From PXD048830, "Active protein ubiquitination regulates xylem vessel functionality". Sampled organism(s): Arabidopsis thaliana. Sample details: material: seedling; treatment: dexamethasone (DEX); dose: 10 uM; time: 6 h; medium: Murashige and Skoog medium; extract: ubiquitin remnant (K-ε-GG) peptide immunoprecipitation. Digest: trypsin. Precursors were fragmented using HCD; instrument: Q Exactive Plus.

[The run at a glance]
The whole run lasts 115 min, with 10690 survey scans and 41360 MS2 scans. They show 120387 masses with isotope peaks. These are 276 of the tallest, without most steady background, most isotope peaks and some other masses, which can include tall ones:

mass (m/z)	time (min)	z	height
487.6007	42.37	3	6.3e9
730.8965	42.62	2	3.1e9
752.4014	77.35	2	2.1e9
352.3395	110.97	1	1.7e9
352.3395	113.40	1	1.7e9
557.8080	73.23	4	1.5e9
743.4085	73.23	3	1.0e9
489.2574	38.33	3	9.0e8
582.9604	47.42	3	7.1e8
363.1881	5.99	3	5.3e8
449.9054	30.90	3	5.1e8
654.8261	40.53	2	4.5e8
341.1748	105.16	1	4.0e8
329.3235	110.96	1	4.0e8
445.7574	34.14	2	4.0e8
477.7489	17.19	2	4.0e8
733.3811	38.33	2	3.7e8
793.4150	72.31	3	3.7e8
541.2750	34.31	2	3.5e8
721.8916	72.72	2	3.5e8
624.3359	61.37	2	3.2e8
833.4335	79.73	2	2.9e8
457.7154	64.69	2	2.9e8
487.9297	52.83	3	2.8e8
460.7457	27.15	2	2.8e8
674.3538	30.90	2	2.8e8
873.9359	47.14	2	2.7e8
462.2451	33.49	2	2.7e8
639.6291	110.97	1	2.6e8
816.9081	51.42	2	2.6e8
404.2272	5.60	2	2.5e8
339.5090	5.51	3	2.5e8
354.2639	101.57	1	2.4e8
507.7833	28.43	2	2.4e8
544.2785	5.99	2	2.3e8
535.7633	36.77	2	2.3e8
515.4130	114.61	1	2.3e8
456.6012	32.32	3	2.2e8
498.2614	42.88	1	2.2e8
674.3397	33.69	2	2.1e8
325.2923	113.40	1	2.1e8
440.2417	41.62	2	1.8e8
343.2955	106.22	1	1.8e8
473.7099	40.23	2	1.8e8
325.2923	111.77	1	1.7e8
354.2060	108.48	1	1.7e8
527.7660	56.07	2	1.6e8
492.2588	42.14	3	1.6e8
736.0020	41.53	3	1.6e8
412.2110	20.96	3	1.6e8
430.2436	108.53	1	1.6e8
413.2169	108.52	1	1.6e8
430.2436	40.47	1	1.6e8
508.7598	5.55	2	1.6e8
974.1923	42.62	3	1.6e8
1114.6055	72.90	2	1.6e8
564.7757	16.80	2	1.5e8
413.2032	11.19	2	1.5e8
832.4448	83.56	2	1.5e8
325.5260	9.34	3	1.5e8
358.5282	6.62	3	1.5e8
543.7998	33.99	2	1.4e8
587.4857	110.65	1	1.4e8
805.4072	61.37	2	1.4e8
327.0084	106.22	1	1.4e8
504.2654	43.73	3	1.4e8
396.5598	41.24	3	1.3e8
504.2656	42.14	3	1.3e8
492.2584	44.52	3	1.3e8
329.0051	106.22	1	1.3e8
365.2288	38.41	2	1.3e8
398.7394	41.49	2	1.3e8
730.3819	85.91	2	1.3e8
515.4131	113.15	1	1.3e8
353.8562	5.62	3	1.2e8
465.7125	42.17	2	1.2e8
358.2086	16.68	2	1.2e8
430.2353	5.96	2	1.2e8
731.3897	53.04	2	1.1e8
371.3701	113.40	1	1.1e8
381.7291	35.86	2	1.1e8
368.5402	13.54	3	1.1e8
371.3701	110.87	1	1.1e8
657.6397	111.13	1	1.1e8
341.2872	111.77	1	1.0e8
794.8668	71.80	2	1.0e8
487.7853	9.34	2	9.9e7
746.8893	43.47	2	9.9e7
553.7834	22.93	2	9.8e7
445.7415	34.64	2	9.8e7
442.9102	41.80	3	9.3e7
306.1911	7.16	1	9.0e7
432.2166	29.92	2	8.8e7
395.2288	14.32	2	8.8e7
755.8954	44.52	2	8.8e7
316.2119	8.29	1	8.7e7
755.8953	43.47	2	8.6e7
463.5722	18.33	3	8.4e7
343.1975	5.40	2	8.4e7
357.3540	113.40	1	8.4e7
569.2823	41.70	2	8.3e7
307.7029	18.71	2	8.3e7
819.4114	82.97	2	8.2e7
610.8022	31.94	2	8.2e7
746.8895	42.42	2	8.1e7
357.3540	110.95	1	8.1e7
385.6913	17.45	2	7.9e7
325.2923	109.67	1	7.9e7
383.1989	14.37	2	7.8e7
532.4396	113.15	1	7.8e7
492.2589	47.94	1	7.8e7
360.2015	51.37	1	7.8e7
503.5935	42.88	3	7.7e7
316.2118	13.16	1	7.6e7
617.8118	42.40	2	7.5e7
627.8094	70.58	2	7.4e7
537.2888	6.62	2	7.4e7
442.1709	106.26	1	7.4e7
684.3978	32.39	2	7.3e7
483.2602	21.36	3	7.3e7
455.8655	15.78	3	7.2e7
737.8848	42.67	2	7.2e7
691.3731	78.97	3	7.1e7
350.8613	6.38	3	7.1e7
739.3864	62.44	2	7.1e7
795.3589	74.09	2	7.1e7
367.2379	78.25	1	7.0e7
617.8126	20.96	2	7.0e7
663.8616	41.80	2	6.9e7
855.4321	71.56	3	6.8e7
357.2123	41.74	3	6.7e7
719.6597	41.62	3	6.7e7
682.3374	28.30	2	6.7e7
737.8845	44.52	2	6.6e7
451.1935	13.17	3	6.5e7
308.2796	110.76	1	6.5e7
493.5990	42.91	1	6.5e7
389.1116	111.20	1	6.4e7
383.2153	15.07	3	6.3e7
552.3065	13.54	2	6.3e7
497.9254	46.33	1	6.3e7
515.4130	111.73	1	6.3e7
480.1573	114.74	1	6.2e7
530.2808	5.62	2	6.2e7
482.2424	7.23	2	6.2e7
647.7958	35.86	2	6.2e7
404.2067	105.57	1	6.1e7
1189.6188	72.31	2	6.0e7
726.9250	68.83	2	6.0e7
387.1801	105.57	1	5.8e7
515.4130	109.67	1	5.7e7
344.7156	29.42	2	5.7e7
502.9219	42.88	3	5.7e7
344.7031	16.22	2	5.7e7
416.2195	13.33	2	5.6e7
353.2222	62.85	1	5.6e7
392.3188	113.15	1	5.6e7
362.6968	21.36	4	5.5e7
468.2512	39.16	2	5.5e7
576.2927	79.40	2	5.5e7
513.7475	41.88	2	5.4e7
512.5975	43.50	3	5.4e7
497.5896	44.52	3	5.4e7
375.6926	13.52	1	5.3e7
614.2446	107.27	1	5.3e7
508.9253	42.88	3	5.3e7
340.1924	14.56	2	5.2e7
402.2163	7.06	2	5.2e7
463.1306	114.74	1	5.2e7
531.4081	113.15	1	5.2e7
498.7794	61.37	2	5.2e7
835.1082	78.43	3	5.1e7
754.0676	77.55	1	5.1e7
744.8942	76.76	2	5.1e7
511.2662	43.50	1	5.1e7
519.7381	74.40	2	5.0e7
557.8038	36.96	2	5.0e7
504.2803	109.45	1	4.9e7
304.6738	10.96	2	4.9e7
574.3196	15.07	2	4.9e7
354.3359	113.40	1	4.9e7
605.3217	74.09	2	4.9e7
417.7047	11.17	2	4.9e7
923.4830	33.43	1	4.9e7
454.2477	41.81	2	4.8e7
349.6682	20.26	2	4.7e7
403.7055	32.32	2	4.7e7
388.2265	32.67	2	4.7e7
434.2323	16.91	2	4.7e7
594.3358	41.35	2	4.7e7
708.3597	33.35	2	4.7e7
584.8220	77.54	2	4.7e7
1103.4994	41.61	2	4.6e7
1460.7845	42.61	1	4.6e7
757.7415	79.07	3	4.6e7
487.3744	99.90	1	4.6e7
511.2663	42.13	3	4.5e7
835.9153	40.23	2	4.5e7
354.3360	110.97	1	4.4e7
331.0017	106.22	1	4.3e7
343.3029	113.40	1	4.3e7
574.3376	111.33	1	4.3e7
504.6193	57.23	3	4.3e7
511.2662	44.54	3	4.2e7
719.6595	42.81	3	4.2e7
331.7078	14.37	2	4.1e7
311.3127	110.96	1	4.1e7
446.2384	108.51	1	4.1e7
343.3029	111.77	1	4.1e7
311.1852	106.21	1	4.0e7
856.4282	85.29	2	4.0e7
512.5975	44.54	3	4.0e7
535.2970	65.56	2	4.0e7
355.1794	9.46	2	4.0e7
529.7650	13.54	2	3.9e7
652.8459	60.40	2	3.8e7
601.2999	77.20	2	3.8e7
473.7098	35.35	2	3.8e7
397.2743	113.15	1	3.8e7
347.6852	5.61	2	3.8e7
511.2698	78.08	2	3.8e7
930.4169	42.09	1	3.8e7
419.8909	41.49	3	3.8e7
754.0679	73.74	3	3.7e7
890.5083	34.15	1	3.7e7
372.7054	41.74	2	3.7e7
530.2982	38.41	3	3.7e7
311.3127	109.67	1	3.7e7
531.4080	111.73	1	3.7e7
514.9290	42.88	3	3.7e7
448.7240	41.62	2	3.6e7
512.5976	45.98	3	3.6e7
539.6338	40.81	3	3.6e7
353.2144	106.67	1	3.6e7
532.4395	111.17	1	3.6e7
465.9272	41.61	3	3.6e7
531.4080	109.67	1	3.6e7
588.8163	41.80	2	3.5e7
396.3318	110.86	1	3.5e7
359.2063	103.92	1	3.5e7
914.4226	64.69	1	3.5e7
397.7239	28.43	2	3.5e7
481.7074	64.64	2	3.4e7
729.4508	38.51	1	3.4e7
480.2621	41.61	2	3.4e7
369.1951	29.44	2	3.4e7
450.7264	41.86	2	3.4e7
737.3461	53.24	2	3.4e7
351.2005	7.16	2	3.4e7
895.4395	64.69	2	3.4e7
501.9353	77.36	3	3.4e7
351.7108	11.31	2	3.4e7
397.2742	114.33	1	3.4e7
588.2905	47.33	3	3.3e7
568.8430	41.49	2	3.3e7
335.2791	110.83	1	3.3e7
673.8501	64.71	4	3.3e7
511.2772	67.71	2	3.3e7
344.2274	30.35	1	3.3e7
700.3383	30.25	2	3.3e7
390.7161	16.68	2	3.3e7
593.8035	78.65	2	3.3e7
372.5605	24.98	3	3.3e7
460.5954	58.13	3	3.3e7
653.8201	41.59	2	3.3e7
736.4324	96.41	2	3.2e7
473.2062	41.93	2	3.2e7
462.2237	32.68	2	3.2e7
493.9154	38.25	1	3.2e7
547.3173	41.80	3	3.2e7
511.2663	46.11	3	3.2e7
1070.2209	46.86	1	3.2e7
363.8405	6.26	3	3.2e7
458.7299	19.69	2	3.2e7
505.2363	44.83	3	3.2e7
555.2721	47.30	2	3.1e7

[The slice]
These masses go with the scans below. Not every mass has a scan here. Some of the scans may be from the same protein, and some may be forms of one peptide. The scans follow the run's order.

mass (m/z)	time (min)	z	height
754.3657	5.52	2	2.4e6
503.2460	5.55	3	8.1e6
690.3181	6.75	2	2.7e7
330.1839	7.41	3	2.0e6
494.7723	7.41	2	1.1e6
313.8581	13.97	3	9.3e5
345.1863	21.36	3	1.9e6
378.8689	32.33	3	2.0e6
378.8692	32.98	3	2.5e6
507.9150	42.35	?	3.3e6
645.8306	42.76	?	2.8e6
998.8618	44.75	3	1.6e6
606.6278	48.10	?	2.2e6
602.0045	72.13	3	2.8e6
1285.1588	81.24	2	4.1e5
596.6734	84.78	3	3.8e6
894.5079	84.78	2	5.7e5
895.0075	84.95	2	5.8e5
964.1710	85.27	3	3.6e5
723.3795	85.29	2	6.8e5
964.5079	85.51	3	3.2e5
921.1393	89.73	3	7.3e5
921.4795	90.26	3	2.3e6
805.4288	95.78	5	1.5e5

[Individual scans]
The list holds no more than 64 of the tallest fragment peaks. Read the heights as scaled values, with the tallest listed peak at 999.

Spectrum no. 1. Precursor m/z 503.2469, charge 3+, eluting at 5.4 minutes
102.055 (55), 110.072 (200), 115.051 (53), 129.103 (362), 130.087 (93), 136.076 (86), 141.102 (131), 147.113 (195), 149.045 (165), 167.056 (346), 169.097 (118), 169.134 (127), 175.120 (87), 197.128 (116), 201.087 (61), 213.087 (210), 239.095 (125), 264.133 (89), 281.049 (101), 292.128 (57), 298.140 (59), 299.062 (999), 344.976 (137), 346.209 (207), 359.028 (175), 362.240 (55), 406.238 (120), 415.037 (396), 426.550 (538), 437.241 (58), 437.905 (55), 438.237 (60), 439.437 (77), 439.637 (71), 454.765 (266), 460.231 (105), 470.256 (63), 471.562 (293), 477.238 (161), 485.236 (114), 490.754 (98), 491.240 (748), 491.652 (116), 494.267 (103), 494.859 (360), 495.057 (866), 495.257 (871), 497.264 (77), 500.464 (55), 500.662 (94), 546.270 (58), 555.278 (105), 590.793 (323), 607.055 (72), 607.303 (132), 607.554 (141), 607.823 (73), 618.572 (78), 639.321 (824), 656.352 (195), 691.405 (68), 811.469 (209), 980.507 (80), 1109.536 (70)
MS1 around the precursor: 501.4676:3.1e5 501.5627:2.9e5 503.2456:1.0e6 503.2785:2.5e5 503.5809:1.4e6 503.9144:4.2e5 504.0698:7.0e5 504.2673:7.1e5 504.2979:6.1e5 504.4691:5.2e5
Marked peaks: y11²⁺ at 639.32, y11³⁺ at 426.55, y1-H2O at 129.10, y10²⁺ at 590.79, b2-H2O at 213.09, y5²⁺ at 346.21, y1 at 147.11, y9²⁺ at 555.28, y12³⁺ at 460.23, y8²⁺ at 490.75, y1-NH3 at 130.09, y8 at 980.51, y9 at 1109.54, y5 at 691.41, y7-H2O²⁺ at 438.24, y9-H2O²⁺ at 546.27, y3 at 362.24, a1 at 102.06
First choice: [Acetyl]-STPAESSDSK[GG]SKK (very likely, 95%)
From: Cell division control protein 48 homolog A (CDC48A, P54609)

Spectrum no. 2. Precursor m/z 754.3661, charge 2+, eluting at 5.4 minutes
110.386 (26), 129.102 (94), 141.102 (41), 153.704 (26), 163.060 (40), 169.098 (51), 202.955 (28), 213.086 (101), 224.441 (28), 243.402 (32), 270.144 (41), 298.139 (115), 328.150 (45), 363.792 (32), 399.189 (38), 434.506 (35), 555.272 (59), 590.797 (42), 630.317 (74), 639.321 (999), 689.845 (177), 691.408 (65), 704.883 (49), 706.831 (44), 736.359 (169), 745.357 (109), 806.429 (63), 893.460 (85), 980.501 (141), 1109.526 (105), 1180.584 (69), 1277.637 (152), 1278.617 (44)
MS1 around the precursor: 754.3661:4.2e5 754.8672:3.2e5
The same neutral mass as scan 1, at another charge and at about the same time. A modification may sit on another residue here, which would move the fragments between the two sites. Shared peaks include that scan's y5, y8, y9, y9²⁺, y10²⁺ and y11²⁺.
Marked peaks: y11²⁺ at 639.32, y12²⁺ at 689.85, y11 at 1277.64, y8 at 980.50, internal PAE at 298.14, prec-H2O²⁺ at 745.36, y9 at 1109.53, b2-H2O at 213.09, y1-H2O at 129.10, y7 at 893.46, y11-H2O²⁺ at 630.32, y10 at 1180.58, y5 at 691.41, y6 at 806.43, y9²⁺ at 555.27, internal PA at 169.10, b3 at 328.15, y10²⁺ at 590.80, internal TPA at 270.14, internal PA-CO at 141.10, b4 at 399.19
First choice: [Acetyl]-STPAESSDSKSK[GG]K (toss-up, 55%); [Acetyl]-STPAESSDSK[GG]SKK (toss-up, 40%)
From: Cell division control protein 48 homolog A (CDC48A, P54609)

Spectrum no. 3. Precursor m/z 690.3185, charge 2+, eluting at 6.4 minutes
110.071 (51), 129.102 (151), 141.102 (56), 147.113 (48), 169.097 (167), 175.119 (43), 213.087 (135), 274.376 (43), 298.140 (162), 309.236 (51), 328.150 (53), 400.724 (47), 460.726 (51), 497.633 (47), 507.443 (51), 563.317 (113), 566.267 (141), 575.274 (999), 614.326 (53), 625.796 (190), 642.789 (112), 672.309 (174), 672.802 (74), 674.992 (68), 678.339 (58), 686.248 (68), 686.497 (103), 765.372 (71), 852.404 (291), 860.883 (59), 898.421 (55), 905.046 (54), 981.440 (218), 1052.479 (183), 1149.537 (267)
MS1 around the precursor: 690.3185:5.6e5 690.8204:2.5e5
Relative to scan 1, this peptide measures about 128.10 Da lighter. Shared peaks include scan 1's y1. Moved by the same mass, divided by the ion's charge: that scan's y5 to 563.32 (y4 here), y8 to 852.40 (y7 here), y9 to 981.44 (y8 here), y11²⁺ to 575.27 (y10²⁺ here).
Marked peaks: y10²⁺ at 575.27, y7 at 852.40, y10 at 1149.54, y8 at 981.44, y11²⁺ at 625.80, y9 at 1052.48, internal PA at 169.10, internal PAE at 298.14, y1-H2O at 129.10, y10-H2O²⁺ at 566.27, b2-H2O at 213.09, y4 at 563.32, y6 at 765.37, y5 at 678.34, internal PA-CO at 141.10, b3 at 328.15, y1 at 147.11
First choice: [Acetyl]-STPAESSDSK[GG]SK (near certain, 98%)
From: Cell division control protein 48 homolog A (CDC48A, P54609)

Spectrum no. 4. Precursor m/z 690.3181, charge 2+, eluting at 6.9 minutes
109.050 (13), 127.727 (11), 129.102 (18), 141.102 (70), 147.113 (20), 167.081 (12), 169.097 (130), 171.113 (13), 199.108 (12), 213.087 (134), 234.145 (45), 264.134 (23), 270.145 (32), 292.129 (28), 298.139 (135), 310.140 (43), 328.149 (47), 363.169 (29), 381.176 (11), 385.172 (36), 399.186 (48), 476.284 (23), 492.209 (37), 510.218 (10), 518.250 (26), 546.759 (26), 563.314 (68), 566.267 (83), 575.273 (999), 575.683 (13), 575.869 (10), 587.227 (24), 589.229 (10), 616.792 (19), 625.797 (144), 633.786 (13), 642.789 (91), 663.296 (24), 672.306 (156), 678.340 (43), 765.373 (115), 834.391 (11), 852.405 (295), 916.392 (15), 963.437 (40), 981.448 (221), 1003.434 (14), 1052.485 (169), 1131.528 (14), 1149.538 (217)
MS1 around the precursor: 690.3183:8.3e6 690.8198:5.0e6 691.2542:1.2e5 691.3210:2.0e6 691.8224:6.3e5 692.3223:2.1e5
The same precursor as scan 3. The peaks in common include scan 3's y5, y6, y7, y8, y9, y10, y10²⁺ and y11²⁺.
Marked peaks: y10²⁺ at 575.27, y7 at 852.41, y8 at 981.45, y10 at 1149.54, y9 at 1052.49, y11²⁺ at 625.80, internal PAE at 298.14, b2-H2O at 213.09, internal PA at 169.10, y6 at 765.37, y10-H2O²⁺ at 566.27, internal PA-CO at 141.10, y4 at 563.31, b4 at 399.19, b3 at 328.15, y2 at 234.15, b3-H2O at 310.14, y5 at 678.34, y8-H2O at 963.44, internal PAES at 385.17, internal TPA at 270.15, internal PAESSD at 587.23, y3 at 476.28, y1 at 147.11, y11-H2O²⁺ at 616.79, y1-H2O at 129.10, y10-H2O at 1131.53, internal TP-CO at 171.11, internal TP at 199.11, y7-H2O at 834.39, b4-H2O at 381.18, b5-H2O at 510.22
First choice: [Acetyl]-STPAESSDSK[GG]SK (near certain, 99%)
From: Cell division control protein 48 homolog A (CDC48A, P54609)

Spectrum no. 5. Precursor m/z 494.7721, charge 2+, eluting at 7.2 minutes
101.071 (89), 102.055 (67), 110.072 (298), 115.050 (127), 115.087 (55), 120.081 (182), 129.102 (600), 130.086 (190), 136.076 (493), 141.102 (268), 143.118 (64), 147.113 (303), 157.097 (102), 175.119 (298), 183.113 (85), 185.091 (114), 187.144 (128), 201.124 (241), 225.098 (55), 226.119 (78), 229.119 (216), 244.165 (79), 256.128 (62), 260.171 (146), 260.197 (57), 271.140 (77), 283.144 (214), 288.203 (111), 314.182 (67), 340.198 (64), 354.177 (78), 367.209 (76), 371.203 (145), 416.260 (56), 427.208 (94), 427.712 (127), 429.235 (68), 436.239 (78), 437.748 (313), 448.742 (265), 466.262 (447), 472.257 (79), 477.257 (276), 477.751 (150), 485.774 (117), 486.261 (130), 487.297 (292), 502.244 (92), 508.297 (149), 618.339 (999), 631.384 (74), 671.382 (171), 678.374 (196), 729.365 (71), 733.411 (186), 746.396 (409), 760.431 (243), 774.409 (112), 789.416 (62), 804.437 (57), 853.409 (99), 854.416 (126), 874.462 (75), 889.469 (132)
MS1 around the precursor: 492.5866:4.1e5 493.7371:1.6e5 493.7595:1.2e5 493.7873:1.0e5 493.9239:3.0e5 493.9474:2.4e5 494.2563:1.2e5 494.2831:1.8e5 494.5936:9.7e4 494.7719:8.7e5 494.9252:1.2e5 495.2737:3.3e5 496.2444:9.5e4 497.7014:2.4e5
Marked peaks: y5 at 618.34, y6 at 746.40, y1 at 175.12, y4 at 487.30, b2 at 371.20, prec-NH3²⁺ at 486.26, y2 at 288.20, b3 at 502.24, immonium Q at 101.07, b2-NH3 at 354.18, y6-NH3 at 729.37, y3 at 416.26
First choice: K[GG]QMAQIR (near certain, 99%)
From: Cell division control protein 48 homolog A (CDC48A, P54609) (or a close relative)

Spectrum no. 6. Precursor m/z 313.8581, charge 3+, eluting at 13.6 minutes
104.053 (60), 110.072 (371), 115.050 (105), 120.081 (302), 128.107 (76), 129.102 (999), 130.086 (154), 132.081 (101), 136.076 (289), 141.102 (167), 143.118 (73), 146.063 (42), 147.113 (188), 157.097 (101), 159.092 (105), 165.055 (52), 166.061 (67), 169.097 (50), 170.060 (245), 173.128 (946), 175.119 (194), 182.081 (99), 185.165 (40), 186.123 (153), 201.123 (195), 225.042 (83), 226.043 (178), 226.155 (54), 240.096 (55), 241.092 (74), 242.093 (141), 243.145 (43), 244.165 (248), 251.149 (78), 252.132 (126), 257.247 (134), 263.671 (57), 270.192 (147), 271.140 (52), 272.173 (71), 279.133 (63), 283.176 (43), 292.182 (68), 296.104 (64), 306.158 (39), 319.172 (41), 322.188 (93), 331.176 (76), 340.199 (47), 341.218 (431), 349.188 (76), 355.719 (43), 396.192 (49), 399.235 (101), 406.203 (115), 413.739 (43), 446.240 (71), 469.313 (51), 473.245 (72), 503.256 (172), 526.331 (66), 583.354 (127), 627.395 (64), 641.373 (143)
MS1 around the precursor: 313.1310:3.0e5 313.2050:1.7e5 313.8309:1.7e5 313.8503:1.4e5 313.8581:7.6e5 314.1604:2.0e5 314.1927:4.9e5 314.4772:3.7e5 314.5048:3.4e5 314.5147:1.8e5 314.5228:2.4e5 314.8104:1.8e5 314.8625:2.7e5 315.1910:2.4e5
Marked peaks: y1-H2O at 129.10, a2 at 173.13, y3 at 341.22, y2 at 244.17, b2 at 201.12, y1 at 147.11, y1-NH3 at 130.09, y4 at 583.35, internal GVK[GG] at 399.24, y4²⁺ at 292.18, y2-H2O at 226.16
First choice: SIGVK[GG]PPK (near certain, 99%)
From: Cell division control protein 48 homolog A (CDC48A, P54609) (or a close relative)

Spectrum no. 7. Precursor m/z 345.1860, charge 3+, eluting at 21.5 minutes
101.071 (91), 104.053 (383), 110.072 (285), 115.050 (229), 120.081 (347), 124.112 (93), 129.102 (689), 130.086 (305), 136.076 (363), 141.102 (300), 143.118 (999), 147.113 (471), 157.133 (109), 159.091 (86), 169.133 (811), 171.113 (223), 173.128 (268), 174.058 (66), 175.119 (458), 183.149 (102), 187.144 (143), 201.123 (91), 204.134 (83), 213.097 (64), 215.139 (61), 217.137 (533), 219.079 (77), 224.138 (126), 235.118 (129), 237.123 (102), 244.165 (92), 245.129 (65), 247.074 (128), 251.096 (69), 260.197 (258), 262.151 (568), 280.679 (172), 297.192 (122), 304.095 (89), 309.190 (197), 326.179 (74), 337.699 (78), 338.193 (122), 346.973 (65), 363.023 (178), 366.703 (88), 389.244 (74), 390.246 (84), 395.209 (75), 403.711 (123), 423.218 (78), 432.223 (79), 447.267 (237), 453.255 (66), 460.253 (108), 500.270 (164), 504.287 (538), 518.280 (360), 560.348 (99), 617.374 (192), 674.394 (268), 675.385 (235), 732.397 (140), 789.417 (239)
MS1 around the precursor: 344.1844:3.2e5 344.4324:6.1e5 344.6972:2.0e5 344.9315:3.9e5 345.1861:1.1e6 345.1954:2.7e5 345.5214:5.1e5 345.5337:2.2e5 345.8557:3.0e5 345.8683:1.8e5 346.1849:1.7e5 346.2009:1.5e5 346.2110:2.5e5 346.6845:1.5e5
Marked peaks: y2 at 262.15, y3 at 504.29, a2 at 217.14, y1 at 175.12, immonium M at 104.05, y5 at 674.39, y6 at 789.42, y4²⁺ at 309.19, y4 at 617.37, internal MDG at 304.10, y5²⁺ at 337.70, y6²⁺ at 395.21, b2 at 245.13
First choice: LMDGLK[GG]SR (near certain, 99%)
From: Cell division control protein 48 homolog A (CDC48A, P54609) (or a close relative)

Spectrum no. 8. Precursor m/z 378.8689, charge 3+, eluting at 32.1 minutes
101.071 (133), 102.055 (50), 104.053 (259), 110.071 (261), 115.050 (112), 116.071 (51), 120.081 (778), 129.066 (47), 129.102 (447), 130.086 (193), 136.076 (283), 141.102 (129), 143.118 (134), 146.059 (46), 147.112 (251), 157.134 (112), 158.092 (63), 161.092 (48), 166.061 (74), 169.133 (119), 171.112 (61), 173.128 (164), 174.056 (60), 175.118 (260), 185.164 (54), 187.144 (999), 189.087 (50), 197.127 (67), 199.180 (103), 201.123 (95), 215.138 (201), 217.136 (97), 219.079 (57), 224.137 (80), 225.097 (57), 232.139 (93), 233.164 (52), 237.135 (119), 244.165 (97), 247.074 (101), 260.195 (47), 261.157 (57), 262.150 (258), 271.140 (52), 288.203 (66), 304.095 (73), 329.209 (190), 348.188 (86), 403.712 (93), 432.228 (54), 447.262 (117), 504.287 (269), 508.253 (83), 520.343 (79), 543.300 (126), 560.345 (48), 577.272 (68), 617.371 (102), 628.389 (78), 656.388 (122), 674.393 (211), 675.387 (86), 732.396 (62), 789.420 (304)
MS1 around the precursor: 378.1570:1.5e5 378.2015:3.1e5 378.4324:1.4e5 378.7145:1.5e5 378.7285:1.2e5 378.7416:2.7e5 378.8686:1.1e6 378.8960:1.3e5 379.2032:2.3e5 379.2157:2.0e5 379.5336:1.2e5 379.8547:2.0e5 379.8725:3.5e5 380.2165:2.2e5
Relative to scan 7, the neutral mass is about 101.05 Da heavier. The peaks in common include scan 7's y1, y2, y3, y4, y5 and y6.
Marked peaks: a2 at 187.14, y6 at 789.42, y3 at 504.29, y1 at 175.12, immonium M at 104.05, y2 at 262.15, y5 at 674.39, b2 at 215.14, y5-H2O at 656.39, y4 at 617.37, internal MDG at 304.10, b2-H2O at 197.13, y1-NH3 at 158.09
First choice: TLMDGLK[GG]SR (near certain, 99%)
From: Cell division control protein 48 homolog A (CDC48A, P54609) (or a close relative)

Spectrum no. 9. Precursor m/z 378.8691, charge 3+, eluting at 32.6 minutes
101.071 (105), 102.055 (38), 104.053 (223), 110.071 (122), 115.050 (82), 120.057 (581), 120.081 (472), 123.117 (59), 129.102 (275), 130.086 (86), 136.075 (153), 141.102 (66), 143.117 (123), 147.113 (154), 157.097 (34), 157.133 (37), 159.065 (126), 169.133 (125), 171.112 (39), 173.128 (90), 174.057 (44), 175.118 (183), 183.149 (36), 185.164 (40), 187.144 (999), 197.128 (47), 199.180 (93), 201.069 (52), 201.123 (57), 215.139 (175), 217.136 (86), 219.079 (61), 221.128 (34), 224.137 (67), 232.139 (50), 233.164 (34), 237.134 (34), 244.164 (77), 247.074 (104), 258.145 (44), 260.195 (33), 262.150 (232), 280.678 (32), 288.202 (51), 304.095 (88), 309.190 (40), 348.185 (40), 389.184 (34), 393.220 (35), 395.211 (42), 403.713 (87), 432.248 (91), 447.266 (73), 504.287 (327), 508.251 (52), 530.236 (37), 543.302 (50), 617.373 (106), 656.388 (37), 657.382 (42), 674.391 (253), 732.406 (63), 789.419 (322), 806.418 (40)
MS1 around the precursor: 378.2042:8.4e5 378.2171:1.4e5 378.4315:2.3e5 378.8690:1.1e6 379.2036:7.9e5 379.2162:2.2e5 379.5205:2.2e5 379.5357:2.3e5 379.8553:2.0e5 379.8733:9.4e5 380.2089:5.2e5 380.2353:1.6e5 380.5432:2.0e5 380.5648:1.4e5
The same precursor as scan 8. Shared peaks include scan 8's b2, y1, y2, y3, y4, y5 and y6.
Marked peaks: a2 at 187.14, y3 at 504.29, y6 at 789.42, y5 at 674.39, y2 at 262.15, immonium M at 104.05, y1 at 175.12, b2 at 215.14, y4 at 617.37, internal MDG at 304.10, b2-H2O at 197.13, y6²⁺ at 395.21, y4²⁺ at 309.19, y5-H2O at 656.39
First choice: TLMDGLK[GG]SR (near certain, 99%)
From: Cell division control protein 48 homolog A (CDC48A, P54609) (or a close relative)

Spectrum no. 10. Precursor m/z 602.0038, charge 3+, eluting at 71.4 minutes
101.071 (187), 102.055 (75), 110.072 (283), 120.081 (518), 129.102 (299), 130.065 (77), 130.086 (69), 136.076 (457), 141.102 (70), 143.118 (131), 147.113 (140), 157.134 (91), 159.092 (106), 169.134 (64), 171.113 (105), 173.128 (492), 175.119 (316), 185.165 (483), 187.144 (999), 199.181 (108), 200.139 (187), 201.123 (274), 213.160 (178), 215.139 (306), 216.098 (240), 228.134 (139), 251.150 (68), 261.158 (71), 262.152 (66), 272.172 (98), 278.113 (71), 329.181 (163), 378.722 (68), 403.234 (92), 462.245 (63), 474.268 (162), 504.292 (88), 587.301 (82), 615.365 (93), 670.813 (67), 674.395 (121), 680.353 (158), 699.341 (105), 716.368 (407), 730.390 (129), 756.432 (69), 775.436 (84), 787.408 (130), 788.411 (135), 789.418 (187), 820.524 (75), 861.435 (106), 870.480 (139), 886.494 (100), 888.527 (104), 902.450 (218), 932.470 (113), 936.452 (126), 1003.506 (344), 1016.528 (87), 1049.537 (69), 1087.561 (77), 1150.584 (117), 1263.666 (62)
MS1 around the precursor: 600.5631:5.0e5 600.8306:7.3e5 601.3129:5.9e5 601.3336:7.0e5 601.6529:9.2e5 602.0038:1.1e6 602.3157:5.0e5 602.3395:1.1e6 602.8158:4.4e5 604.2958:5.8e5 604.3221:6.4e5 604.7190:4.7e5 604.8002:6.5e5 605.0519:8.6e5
Relative to scan 9, the neutral mass is about 669.40 Da heavier. Shared peaks include scan 9's y1, y2, y3, y5 and y6.
Marked peaks: a2 at 185.17, y1 at 175.12, y6 at 789.42, immonium Q at 101.07, b2 at 213.16, y7 at 936.45, y5 at 674.40, y9 at 1150.58, y3 at 504.29, y8 at 1049.54, y2 at 262.15, y10 at 1263.67
First choice: IVSQLLTLM[Oxidation]DGLK[GG]SR (near certain, 99%)
From: Cell division control protein 48 homolog A (CDC48A, P54609) (or a close relative)

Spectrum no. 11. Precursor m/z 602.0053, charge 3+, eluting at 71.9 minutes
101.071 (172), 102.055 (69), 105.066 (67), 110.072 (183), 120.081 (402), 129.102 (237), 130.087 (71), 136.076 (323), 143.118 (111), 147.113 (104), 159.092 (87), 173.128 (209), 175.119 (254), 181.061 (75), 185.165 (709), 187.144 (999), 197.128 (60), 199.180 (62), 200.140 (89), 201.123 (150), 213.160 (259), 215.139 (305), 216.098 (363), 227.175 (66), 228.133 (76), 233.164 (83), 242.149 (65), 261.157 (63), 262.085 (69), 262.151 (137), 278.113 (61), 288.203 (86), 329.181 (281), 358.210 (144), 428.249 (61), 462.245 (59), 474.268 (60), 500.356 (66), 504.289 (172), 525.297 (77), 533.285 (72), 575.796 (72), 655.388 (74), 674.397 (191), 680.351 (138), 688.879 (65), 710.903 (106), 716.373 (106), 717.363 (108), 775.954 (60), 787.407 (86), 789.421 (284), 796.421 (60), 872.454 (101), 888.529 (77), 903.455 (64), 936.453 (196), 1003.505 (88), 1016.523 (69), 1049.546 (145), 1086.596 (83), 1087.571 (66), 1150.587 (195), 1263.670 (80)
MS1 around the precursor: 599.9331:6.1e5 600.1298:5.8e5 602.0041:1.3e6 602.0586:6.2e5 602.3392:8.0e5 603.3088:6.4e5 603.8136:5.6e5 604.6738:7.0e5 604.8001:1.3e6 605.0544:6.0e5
The same precursor as scan 10. Shared peaks include scan 10's y2, y3, y5, y6, y7, y8, y9 and y10.
Marked peaks: a2 at 185.17, y6 at 789.42, internal SQL at 329.18, b2 at 213.16, y1 at 175.12, y7 at 936.45, y9 at 1150.59, y5 at 674.40, immonium Q at 101.07, y3 at 504.29, y8 at 1049.55, y2 at 262.15, y7-CH4SO at 872.45, y10 at 1263.67, y9²⁺ at 575.80, y11²⁺ at 688.88, b4 at 428.25, y13²⁺ at 796.42
First choice: IVSQLLTLM[Oxidation]DGLK[GG]SR (near certain, 99%)
From: Cell division control protein 48 homolog A (CDC48A, P54609) (or a close relative)

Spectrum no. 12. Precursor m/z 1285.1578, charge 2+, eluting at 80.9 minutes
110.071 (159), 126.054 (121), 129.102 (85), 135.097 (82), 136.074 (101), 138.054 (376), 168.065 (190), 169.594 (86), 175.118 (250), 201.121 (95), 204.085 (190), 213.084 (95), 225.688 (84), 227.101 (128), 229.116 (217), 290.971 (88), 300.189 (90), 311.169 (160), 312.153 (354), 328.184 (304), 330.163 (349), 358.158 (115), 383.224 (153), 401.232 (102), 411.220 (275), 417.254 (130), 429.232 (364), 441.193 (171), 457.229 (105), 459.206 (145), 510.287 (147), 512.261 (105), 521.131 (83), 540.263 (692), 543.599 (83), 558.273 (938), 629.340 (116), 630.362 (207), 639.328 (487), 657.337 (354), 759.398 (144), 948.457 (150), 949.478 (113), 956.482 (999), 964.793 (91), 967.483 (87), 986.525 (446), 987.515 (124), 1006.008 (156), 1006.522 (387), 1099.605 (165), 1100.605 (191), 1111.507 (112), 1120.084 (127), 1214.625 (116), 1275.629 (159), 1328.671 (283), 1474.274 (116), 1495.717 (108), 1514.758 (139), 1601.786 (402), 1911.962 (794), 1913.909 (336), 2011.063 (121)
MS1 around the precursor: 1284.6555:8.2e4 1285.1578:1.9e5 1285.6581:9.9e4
Marked peaks: y16²⁺ at 956.48, b5 at 558.27, y16 at 1911.96, b5-H2O at 540.26, b6-H2O at 639.33, y8 at 986.53, y13 at 1601.79, b4 at 429.23, b6 at 657.34, b3-H2O at 312.15, b3 at 330.16, internal VVE at 328.18, y11 at 1328.67, b4-H2O at 411.22, y1 at 175.12, internal VE at 229.12, y4 at 630.36, y9 iso1 at 1100.61, y9 at 1099.61, internal VPN at 311.17, prec-H2O²⁺ at 1275.63, y17²⁺ at 1006.01, y5 at 759.40, y12 at 1514.76, y2 at 417.25, y19²⁺ at 1120.08, y17 at 2011.06, y10 at 1214.63, b9-H2O at 949.48, internal TV at 201.12, b2-H2O at 213.08, internal TVV at 300.19, b9 at 967.48
First choice: ETVVEVPNVSWNDIGGLENVK[GG]R picked at isotope +1 (near certain, 99%)
From: Cell division control protein 48 homolog A (CDC48A, P54609)

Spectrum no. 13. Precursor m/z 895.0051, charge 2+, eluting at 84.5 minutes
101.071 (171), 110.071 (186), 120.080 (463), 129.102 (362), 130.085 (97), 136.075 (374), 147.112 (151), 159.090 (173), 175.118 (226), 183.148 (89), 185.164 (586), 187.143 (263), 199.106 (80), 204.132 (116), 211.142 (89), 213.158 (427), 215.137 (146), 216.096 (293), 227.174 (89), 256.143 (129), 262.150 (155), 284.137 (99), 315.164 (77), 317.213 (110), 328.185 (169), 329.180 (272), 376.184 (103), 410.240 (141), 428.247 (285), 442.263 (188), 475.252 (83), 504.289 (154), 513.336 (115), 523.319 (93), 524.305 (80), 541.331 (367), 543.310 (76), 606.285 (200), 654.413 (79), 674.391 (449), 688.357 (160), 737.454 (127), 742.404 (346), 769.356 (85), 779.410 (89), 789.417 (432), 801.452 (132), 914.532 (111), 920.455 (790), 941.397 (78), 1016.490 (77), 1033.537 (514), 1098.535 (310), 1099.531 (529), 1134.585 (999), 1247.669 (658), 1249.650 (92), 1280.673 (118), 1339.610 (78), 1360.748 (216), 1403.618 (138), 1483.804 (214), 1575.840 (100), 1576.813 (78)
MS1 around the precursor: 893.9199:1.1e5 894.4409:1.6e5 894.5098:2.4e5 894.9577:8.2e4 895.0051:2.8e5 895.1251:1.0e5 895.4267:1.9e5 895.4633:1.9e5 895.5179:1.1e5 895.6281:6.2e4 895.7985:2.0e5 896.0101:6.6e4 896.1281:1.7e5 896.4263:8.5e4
Marked peaks: y9 at 1134.59, y7 at 920.46, y10 at 1247.67, a2 at 185.16, y8 at 1033.54, y5 at 674.39, y6 at 789.42, b2 at 213.16, b5 at 541.33, internal SQ at 216.10, b4 at 428.25, internal SQL at 329.18, internal LT-CO at 187.14, y1 at 175.12, y11 at 1360.75, internal SQLL at 442.26, immonium Q at 101.07, y2 at 262.15, y3 at 504.29, internal LT at 215.14, b4-H2O at 410.24, b7-H2O at 737.45, a5 at 513.34, y13 at 1575.84, b5-H2O at 523.32, internal LL at 227.17, b5-NH3 at 524.31, b6 at 654.41, internal VSQ at 315.16
First choice: IVSQLLTLMDGLK[GG]SR picked at isotope +1 (near certain, 99%)
From: Cell division control protein 48 homolog A (CDC48A, P54609) (or a close relative)

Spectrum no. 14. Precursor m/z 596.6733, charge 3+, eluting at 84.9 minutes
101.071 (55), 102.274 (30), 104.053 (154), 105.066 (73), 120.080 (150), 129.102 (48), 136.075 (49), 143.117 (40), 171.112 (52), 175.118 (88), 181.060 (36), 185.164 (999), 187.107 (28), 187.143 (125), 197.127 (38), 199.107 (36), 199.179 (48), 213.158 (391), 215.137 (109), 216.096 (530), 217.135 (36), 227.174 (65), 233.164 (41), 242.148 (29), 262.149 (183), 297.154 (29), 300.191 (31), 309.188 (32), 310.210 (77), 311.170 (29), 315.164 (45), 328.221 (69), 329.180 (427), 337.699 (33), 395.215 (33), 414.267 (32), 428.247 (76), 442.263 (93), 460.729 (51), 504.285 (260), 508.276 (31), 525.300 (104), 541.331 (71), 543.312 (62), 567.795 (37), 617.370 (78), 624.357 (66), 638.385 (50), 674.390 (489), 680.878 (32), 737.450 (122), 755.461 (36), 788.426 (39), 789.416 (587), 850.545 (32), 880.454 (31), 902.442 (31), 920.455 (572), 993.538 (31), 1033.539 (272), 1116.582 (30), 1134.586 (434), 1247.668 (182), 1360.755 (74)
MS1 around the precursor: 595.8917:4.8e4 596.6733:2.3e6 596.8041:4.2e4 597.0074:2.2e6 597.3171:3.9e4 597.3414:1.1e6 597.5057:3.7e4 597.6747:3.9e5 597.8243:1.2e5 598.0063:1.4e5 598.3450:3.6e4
Compared with scan 10, the neutral mass is about 15.99 Da lighter. Shared peaks include that scan's b2, y1, y2, y3, y5 and y6. Moved by the same mass: scan 10's y7 to 920.46, y8 to 1033.54, y9 to 1134.59, y10 to 1247.67.
Marked peaks: a2 at 185.16, y6 at 789.42, y7 at 920.46, internal SQ at 216.10, y5 at 674.39, y9 at 1134.59, internal SQL at 329.18, b2 at 213.16, y8 at 1033.54, y3 at 504.29, y2 at 262.15, y10 at 1247.67, immonium M at 104.05, internal LT-CO at 187.14, b7-H2O at 737.45, internal LT at 215.14, internal SQLL at 442.26, y1 at 175.12, y4 at 617.37, internal LLT-H2O at 310.21, b4 at 428.25, y11 at 1360.76, b5 at 541.33, internal LLT at 328.22, internal LL at 227.17, immonium Q at 101.07, internal GL at 171.11, y7²⁺ at 460.73, internal LL-CO at 199.18, internal VSQ at 315.16, internal GL-CO at 143.12, y13²⁺ at 788.43, internal LT-H2O at 197.13, y9²⁺ at 567.80, b7 at 755.46, y5²⁺ at 337.70, y6²⁺ at 395.22, y11²⁺ at 680.88, y4²⁺ at 309.19, b3 at 300.19, y7-H2O at 902.44, y9-H2O at 1116.58, internal VSQ-H2O at 297.15, internal SQL-H2O at 311.17, internal QL at 242.15, internal VS at 187.11
First choice: IVSQLLTLMDGLK[GG]SR (near certain, 99%)
From: Cell division control protein 48 homolog A (CDC48A, P54609) (or a close relative)

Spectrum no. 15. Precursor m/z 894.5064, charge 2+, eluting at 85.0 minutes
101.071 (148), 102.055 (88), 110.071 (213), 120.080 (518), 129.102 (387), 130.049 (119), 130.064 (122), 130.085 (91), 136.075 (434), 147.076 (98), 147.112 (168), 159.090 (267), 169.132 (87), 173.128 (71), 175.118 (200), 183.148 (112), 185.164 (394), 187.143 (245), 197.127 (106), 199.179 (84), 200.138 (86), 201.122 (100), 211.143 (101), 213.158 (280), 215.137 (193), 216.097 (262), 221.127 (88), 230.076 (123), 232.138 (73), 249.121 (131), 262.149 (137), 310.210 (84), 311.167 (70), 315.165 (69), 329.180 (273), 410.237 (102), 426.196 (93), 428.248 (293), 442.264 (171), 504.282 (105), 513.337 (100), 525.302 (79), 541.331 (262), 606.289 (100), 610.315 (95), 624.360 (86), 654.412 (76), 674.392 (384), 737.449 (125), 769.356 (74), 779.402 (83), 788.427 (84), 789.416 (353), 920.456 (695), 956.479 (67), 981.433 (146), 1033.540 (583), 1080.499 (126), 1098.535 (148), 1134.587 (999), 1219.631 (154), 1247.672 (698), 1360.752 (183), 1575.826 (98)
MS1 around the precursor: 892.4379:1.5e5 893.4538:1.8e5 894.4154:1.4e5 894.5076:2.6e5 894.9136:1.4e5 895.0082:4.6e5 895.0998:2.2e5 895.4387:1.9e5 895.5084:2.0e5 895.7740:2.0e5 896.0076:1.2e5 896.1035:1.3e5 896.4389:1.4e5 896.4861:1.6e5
The same neutral mass as scan 14, at another charge and at about the same time. Recurring here: that scan's y5, y6, y7, y8, y9, y10, y11 and y13²⁺.
Marked peaks: y9 at 1134.59, y10 at 1247.67, y7 at 920.46, y8 at 1033.54, a2 at 185.16, y5 at 674.39, y6 at 789.42, b4 at 428.25, b2 at 213.16, internal SQL at 329.18, b5 at 541.33, internal SQ at 216.10, internal LT-CO at 187.14, y1 at 175.12, internal LT at 215.14, y11 at 1360.75, internal SQLL at 442.26, immonium Q at 101.07, y2 at 262.15, b7-H2O at 737.45, internal LT-H2O at 197.13, y3 at 504.28, b4-H2O at 410.24, a5 at 513.34, y13²⁺ at 788.43, b6 at 654.41, internal SQL-H2O at 311.17, internal VSQ at 315.17
First choice: IVSQLLTLMDGLK[GG]SR (near certain, 99%)
From: Cell division control protein 48 homolog A (CDC48A, P54609) (or a close relative)

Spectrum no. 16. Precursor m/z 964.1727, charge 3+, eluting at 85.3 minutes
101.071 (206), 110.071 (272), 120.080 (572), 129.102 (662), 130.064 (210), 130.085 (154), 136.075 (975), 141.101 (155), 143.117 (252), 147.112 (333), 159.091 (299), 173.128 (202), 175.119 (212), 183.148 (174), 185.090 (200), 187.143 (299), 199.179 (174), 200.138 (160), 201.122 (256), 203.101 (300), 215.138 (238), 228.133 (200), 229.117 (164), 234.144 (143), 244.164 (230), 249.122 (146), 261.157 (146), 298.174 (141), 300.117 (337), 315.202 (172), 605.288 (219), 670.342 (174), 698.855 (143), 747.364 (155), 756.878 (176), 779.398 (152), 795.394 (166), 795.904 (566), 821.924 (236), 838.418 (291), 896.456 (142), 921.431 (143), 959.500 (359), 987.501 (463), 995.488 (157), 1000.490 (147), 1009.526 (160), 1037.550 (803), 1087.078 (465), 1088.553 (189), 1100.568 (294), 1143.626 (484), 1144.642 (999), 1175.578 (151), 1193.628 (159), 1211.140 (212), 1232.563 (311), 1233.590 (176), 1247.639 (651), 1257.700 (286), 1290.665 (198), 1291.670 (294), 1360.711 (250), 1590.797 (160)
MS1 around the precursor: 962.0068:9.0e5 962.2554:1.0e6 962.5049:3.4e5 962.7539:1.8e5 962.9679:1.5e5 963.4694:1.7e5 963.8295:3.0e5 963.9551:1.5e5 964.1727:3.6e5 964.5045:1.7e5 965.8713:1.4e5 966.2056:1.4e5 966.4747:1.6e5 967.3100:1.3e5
Marked peaks: y1-H2O at 129.10, y11 at 1247.64, immonium F at 120.08, y9 at 987.50, y1 at 147.11, b10 at 1232.56, y10 at 1100.57, y12 at 1360.71, b14²⁺ at 821.92, y2 at 244.16, b5 at 605.29, b13-NH3²⁺ at 756.88, y3 at 315.20, b2 at 200.14, b17²⁺ at 1009.53, y1-NH3 at 130.09, b17-H2O²⁺ at 1000.49, y3-NH3 at 298.17
First choice: KAFEEAEK[GG]NAPSIIFIDEIDSIAPK picked at isotope +1 (likely, 70%); K[GG]AFEEAEKNAPSIIFIDEIDSIAPK picked at isotope +1 (long shot, 15%)
From: Cell division control protein 48 homolog A (CDC48A, P54609) (or a close relative)

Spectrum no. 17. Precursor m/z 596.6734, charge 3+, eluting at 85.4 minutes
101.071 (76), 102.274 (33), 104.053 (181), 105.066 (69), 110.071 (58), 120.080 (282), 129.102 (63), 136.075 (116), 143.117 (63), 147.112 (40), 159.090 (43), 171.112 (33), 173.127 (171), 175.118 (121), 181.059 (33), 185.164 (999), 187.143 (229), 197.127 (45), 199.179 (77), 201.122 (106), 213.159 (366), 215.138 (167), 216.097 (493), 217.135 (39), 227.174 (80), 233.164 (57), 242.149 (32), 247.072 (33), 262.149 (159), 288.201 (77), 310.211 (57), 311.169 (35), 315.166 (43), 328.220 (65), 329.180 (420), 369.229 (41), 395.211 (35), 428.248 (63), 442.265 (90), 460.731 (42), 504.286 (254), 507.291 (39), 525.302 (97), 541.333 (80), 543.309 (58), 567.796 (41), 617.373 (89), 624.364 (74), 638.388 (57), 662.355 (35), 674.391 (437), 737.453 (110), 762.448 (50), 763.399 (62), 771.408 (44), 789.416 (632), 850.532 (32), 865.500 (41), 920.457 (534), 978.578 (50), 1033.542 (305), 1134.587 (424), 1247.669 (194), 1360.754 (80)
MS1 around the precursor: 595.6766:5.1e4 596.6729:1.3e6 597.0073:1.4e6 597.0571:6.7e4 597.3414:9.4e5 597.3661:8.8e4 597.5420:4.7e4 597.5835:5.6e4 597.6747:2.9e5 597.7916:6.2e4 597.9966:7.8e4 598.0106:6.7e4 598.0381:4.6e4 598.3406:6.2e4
The same neutral mass as scan 15, in a different charge state and at about the same time. The peaks in common include that scan's y3, y5, y6, y7, y8, y9, y10 and y11.
Marked peaks: a2 at 185.16, y6 at 789.42, y7 at 920.46, internal SQ at 216.10, y5 at 674.39, y9 at 1134.59, internal SQL at 329.18, b2 at 213.16, y8 at 1033.54, y3 at 504.29, internal LT-CO at 187.14, y10 at 1247.67, immonium M at 104.05, internal LT at 215.14, y2 at 262.15, y1 at 175.12, b7-H2O at 737.45, internal SQLL at 442.27, y4 at 617.37, internal LL at 227.17, b5 at 541.33, y11 at 1360.75, internal LL-CO at 199.18, immonium Q at 101.07, internal LLT at 328.22, internal GL-CO at 143.12, b4 at 428.25, internal LLT-H2O at 310.21, internal LT-H2O at 197.13, y6-H2O at 771.41, internal VSQ at 315.17, y7²⁺ at 460.73, y9²⁺ at 567.80, y6²⁺ at 395.21, internal SQL-H2O at 311.17, internal GL at 171.11, internal MD at 247.07, b8-H2O at 850.53, internal QL at 242.15
First choice: IVSQLLTLMDGLK[GG]SR (near certain, 99%)
From: Cell division control protein 48 homolog A (CDC48A, P54609) (or a close relative)

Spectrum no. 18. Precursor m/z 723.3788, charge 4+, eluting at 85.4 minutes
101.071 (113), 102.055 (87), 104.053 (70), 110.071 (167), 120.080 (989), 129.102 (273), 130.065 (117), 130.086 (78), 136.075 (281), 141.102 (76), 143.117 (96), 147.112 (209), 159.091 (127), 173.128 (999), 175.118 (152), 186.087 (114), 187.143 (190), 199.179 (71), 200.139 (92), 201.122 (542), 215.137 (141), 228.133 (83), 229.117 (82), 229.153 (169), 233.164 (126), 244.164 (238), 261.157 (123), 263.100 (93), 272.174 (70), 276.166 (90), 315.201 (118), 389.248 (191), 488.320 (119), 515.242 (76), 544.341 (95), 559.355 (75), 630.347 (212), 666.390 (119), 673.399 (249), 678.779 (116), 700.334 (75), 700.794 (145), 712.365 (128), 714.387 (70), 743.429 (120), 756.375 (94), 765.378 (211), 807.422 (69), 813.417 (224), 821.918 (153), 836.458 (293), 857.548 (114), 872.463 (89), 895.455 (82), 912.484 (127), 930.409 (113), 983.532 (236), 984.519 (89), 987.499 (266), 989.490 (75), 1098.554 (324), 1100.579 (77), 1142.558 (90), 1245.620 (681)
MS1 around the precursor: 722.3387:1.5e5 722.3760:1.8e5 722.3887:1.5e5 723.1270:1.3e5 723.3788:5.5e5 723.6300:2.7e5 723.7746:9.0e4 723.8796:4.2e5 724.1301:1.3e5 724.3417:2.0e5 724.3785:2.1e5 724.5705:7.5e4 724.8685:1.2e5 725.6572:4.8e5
Marked peaks: immonium F at 120.08, y1-H2O at 129.10, y9 at 987.50, y2 at 244.16, b14-NH3²⁺ at 813.42, y6 at 630.35, b13²⁺ at 765.38, y1 at 147.11, b14²⁺ at 821.92, y7 at 743.43, y3 at 315.20, b13-H2O²⁺ at 756.38, y8 at 872.46, immonium E at 102.06, b15²⁺ at 895.46, y1-NH3 at 130.09, y10 at 1100.58, b12-NH3²⁺ at 700.33
First choice: K[GG]AFEEAEKNAPSIIFIDEIDSIAPK picked at isotope +1 (likely, 65%); KAFEEAEK[GG]NAPSIIFIDEIDSIAPK picked at isotope +1 (long shot, 25%)
From: Cell division control protein 48 homolog A (CDC48A, P54609) (or a close relative)

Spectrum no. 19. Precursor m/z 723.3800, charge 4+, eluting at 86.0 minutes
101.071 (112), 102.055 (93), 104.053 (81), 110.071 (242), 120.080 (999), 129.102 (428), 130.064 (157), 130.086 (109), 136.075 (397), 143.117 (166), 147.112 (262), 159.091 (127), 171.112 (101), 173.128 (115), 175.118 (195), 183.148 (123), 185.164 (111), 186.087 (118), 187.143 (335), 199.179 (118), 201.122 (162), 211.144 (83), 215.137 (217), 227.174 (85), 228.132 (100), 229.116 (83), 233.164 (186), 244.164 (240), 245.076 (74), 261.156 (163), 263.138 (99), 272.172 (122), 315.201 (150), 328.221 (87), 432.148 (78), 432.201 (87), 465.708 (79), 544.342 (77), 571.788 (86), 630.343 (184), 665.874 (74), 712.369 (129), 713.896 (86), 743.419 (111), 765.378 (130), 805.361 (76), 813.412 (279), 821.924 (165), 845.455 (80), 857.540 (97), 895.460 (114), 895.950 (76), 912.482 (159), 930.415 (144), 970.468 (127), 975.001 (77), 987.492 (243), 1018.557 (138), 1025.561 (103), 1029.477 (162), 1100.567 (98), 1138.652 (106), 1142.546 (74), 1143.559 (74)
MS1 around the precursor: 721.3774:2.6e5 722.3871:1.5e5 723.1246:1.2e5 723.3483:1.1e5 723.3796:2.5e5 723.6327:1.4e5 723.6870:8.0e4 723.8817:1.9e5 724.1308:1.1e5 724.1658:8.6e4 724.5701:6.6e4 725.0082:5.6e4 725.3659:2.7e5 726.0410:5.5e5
Marked peaks: immonium F at 120.08, y1-H2O at 129.10, b14-NH3²⁺ at 813.41, y1 at 147.11, y9 at 987.49, y2 at 244.16, y6 at 630.34, b14²⁺ at 821.92, b8-H2O at 1029.48, y3 at 315.20, b13²⁺ at 765.38, y9-NH3 at 970.47, b15²⁺ at 895.46, y7 at 743.42, y1-NH3 at 130.09, y10 at 1100.57, immonium E at 102.06, b7 at 805.36
First choice: KAFEEAEK[GG]NAPSIIFIDEIDSIAPK picked at isotope +1 (toss-up, 50%); K[GG]AFEEAEKNAPSIIFIDEIDSIAPK picked at isotope +1 (toss-up, 40%)
From: Cell division control protein 48 homolog A (CDC48A, P54609) (or a close relative)

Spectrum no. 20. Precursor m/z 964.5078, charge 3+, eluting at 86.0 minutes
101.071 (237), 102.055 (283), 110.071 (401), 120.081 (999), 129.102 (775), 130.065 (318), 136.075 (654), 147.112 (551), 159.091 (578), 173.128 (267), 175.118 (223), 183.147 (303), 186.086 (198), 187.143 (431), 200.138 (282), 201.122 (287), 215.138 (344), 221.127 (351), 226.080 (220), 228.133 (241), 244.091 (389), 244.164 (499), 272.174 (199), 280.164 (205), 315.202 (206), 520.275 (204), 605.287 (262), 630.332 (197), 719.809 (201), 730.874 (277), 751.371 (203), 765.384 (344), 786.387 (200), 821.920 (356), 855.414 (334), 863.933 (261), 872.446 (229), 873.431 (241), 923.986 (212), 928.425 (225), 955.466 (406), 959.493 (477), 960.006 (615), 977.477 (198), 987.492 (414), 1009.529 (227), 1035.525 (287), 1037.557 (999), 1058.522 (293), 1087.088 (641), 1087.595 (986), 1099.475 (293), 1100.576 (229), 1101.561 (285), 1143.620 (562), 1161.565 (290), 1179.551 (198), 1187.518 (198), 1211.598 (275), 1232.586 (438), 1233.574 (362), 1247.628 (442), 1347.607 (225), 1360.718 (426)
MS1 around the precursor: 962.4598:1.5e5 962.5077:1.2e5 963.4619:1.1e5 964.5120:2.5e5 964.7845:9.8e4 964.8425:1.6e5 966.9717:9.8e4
Marked peaks: immonium F at 120.08, y1-H2O at 129.10, y1 at 147.11, y2 at 244.16, y11 at 1247.63, b10 at 1232.59, y12 at 1360.72, y9 at 987.49, b14²⁺ at 821.92, b13²⁺ at 765.38, b9 at 1161.57, immonium E at 102.06, b2 at 200.14, b5 at 605.29, y10 at 1100.58, y3 at 315.20, b20-NH3²⁺ at 1179.55, y6 at 630.33
First choice: KAFEEAEK[GG]NAPSIIFIDEIDSIAPK picked at isotope +2 (very likely, 90%); K[GG]AFEEAEKNAPSIIFIDEIDSIAPK picked at isotope +2 (long shot, 10%)
From: Cell division control protein 48 homolog A (CDC48A, P54609) (or a close relative)

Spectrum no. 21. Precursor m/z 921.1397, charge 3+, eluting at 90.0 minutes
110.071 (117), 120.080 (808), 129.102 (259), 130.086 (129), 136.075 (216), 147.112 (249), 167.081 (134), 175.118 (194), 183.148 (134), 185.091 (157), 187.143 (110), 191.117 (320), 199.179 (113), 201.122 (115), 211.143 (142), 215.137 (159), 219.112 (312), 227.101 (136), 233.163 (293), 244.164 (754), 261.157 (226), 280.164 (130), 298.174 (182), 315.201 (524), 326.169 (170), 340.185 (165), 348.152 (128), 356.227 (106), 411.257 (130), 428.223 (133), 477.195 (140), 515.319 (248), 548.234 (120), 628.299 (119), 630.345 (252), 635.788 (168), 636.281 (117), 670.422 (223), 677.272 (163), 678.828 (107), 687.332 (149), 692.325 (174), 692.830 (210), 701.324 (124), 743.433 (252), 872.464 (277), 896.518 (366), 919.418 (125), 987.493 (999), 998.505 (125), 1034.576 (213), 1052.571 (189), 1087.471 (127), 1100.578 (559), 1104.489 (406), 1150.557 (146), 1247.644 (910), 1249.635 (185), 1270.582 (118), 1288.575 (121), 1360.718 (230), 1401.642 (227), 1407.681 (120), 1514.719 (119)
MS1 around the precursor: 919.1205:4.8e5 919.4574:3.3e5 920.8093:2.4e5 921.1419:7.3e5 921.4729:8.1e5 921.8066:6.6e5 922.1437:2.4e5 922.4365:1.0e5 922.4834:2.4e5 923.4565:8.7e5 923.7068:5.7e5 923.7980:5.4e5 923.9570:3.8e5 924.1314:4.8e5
Marked peaks: y9 at 987.49, y11 at 1247.64, immonium F at 120.08, y2 at 244.16, y10 at 1100.58, y3 at 315.20, b9 at 1104.49, a2 at 191.12, b2 at 219.11, internal IF-CO at 233.16, y8 at 872.46, y1-H2O at 129.10, y6 at 630.35, y7 at 743.43, y1 at 147.11, y5 at 515.32, y12 at 1360.72, b12 at 1401.64, internal IF at 261.16, b12-NH3²⁺ at 692.83, y3-NH3 at 298.17, b12-H2O²⁺ at 692.33, b11-H2O²⁺ at 635.79, b6 at 677.27, internal PS at 185.09, b4 at 477.20, internal PS-H2O at 167.08, y8-NH3²⁺ at 428.22, y4-NH3 at 411.26, y1-NH3 at 130.09, b3 at 348.15, b9-NH3 at 1087.47, b7 at 919.42, b12²⁺ at 701.32, b11 at 1288.58, b5 at 548.23, b13 at 1514.72, b11-H2O at 1270.58, b11-NH3²⁺ at 636.28, internal SI at 201.12
First choice: AFEEAEK[GG]NAPSIIFIDEIDSIAPK (near certain, 99%)
From: Cell division control protein 48 homolog A (CDC48A, P54609) (or a close relative)

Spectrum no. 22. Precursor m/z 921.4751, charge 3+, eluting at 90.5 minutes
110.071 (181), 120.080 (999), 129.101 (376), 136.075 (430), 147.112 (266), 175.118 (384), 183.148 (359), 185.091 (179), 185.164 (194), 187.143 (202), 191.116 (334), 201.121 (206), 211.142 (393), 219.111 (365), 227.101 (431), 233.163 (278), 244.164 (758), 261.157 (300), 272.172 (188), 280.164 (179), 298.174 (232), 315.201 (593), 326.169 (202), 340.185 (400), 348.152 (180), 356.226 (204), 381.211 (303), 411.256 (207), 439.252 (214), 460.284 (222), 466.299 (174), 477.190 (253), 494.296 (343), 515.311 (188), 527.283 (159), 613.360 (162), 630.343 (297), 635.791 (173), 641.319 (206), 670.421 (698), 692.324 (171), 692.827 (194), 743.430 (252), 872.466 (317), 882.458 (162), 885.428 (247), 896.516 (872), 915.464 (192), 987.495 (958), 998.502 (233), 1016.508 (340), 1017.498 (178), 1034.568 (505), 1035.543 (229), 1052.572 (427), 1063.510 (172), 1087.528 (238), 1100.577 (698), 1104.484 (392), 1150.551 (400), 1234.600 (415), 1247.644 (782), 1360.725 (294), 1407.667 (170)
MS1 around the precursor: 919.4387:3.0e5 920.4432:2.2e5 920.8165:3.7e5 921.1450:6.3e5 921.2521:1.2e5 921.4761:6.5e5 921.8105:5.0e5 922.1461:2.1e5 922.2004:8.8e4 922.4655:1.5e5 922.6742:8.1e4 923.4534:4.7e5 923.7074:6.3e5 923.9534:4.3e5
Marked peaks: immonium F at 120.08, y9 at 987.50, y11 at 1247.64, y2 at 244.16, y10 at 1100.58, y3 at 315.20, b9 at 1104.48, y1-H2O at 129.10, b2 at 219.11, a2 at 191.12, y8 at 872.47, internal IF at 261.16, y6 at 630.34, y12 at 1360.73, internal IF-CO at 233.16, y1 at 147.11, b4 at 477.19, y7 at 743.43, y3-NH3 at 298.17, y4-NH3 at 411.26, internal SI at 201.12, b12-H2O²⁺ iso1 at 692.83, prec-NH3³⁺ at 915.46, y5 at 515.31, b3 at 348.15, internal PS at 185.09, b11-H2O²⁺ at 635.79, b12-H2O²⁺ at 692.32
First choice: AFEEAEK[GG]NAPSIIFIDEIDSIAPK picked at isotope +1 (near certain, 99%)
From: Cell division control protein 48 homolog A (CDC48A, P54609) (or a close relative)

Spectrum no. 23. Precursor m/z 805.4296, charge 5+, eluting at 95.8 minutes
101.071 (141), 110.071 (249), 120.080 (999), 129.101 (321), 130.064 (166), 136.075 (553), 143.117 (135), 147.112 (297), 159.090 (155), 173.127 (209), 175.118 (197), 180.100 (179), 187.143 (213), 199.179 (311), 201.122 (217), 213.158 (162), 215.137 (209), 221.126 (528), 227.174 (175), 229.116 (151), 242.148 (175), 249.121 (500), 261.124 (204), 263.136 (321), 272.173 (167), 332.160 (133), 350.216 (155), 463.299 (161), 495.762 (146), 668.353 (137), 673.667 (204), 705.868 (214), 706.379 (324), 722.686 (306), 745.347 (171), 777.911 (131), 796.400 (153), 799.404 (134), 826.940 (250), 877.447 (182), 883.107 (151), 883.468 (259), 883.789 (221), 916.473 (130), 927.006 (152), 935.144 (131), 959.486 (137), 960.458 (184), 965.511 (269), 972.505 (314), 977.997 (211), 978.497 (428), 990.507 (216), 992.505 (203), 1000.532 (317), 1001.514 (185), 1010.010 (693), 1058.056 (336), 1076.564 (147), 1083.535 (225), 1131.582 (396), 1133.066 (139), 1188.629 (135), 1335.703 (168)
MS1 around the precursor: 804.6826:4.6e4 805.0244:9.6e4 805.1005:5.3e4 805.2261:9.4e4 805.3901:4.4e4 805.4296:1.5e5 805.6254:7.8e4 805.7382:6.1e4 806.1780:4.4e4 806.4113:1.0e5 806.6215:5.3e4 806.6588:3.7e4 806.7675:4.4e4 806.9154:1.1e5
Marked peaks: immonium F at 120.08, immonium Y at 136.08, y17²⁺ at 1131.58, y16²⁺ at 1058.06, y15²⁺ at 1000.53, b9-H2O at 972.51, y12²⁺ at 826.94, immonium H at 110.07, b9 at 990.51, y11²⁺ at 705.87, y1 at 175.12, b4 at 463.30, b3 at 350.22, y21³⁺ at 883.11, b9²⁺ at 495.76, y23³⁺ at 935.14
First choice: VHILPVDDTVEGVTGNLFDAYLK[GG]PYFLEAYRPVR picked at isotope +2 (very likely, 85%)
From: Cell division control protein 48 homolog A (CDC48A, P54609) (or a close relative)

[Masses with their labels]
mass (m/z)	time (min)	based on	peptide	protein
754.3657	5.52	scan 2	[Acetyl]-STPAESSDSKSK[GG]K (site uncertain)	CDC48A
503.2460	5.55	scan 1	[Acetyl]-STPAESSDSK[GG]SKK	CDC48A
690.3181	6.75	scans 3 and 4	[Acetyl]-STPAESSDSK[GG]SK	CDC48A
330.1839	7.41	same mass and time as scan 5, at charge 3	K[GG]QMAQIR	CDC48A (or a close relative)
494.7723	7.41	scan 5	K[GG]QMAQIR	CDC48A (or a close relative)
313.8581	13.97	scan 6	SIGVK[GG]PPK	CDC48A (or a close relative)
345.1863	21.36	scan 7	LMDGLK[GG]SR	CDC48A (or a close relative)
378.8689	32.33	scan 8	TLMDGLK[GG]SR	CDC48A (or a close relative)
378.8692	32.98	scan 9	TLMDGLK[GG]SR	CDC48A (or a close relative)
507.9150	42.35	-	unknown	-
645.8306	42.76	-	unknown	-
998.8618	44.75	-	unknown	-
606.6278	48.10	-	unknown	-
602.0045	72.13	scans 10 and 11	IVSQLLTLM[Oxidation]DGLK[GG]SR	CDC48A (or a close relative)
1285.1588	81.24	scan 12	ETVVEVPNVSWNDIGGLENVK[GG]R picked at isotope +1	CDC48A
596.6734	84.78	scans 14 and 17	IVSQLLTLMDGLK[GG]SR	CDC48A (or a close relative)
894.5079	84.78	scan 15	IVSQLLTLMDGLK[GG]SR	CDC48A (or a close relative)
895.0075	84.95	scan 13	IVSQLLTLMDGLK[GG]SR picked at isotope +1	CDC48A (or a close relative)
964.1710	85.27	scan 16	KAFEEAEK[GG]NAPSIIFIDEIDSIAPK picked at isotope +1 (site uncertain)	CDC48A (or a close relative)
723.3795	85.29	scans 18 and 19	K[GG]AFEEAEKNAPSIIFIDEIDSIAPK picked at isotope +1 (site uncertain)	CDC48A (or a close relative)
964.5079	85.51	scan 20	KAFEEAEK[GG]NAPSIIFIDEIDSIAPK picked at isotope +2 (site uncertain)	CDC48A (or a close relative)
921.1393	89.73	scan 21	AFEEAEK[GG]NAPSIIFIDEIDSIAPK	CDC48A (or a close relative)
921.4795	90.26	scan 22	AFEEAEK[GG]NAPSIIFIDEIDSIAPK picked at isotope +1	CDC48A (or a close relative)
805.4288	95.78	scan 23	VHILPVDDTVEGVTGNLFDAYLK[GG]PYFLEAYRPVR picked at isotope +2	CDC48A (or a close relative)

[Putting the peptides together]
- Scans 1, 2, 3, 4, 5, 6, 7, 8, 9, 10, 11, 12, 13, 14, 15, 16, 17, 18, 19, 20, 21, 22 and 23: 11 peptides of Cell division control protein 48 homolog A (CDC48A, P54609). These scans cover residues 2-14, 118-151, 214-220, 235-242, 291-315, 327-341 and 469-490 of its 809 residues. 8 of the peptides could also come from a close relative.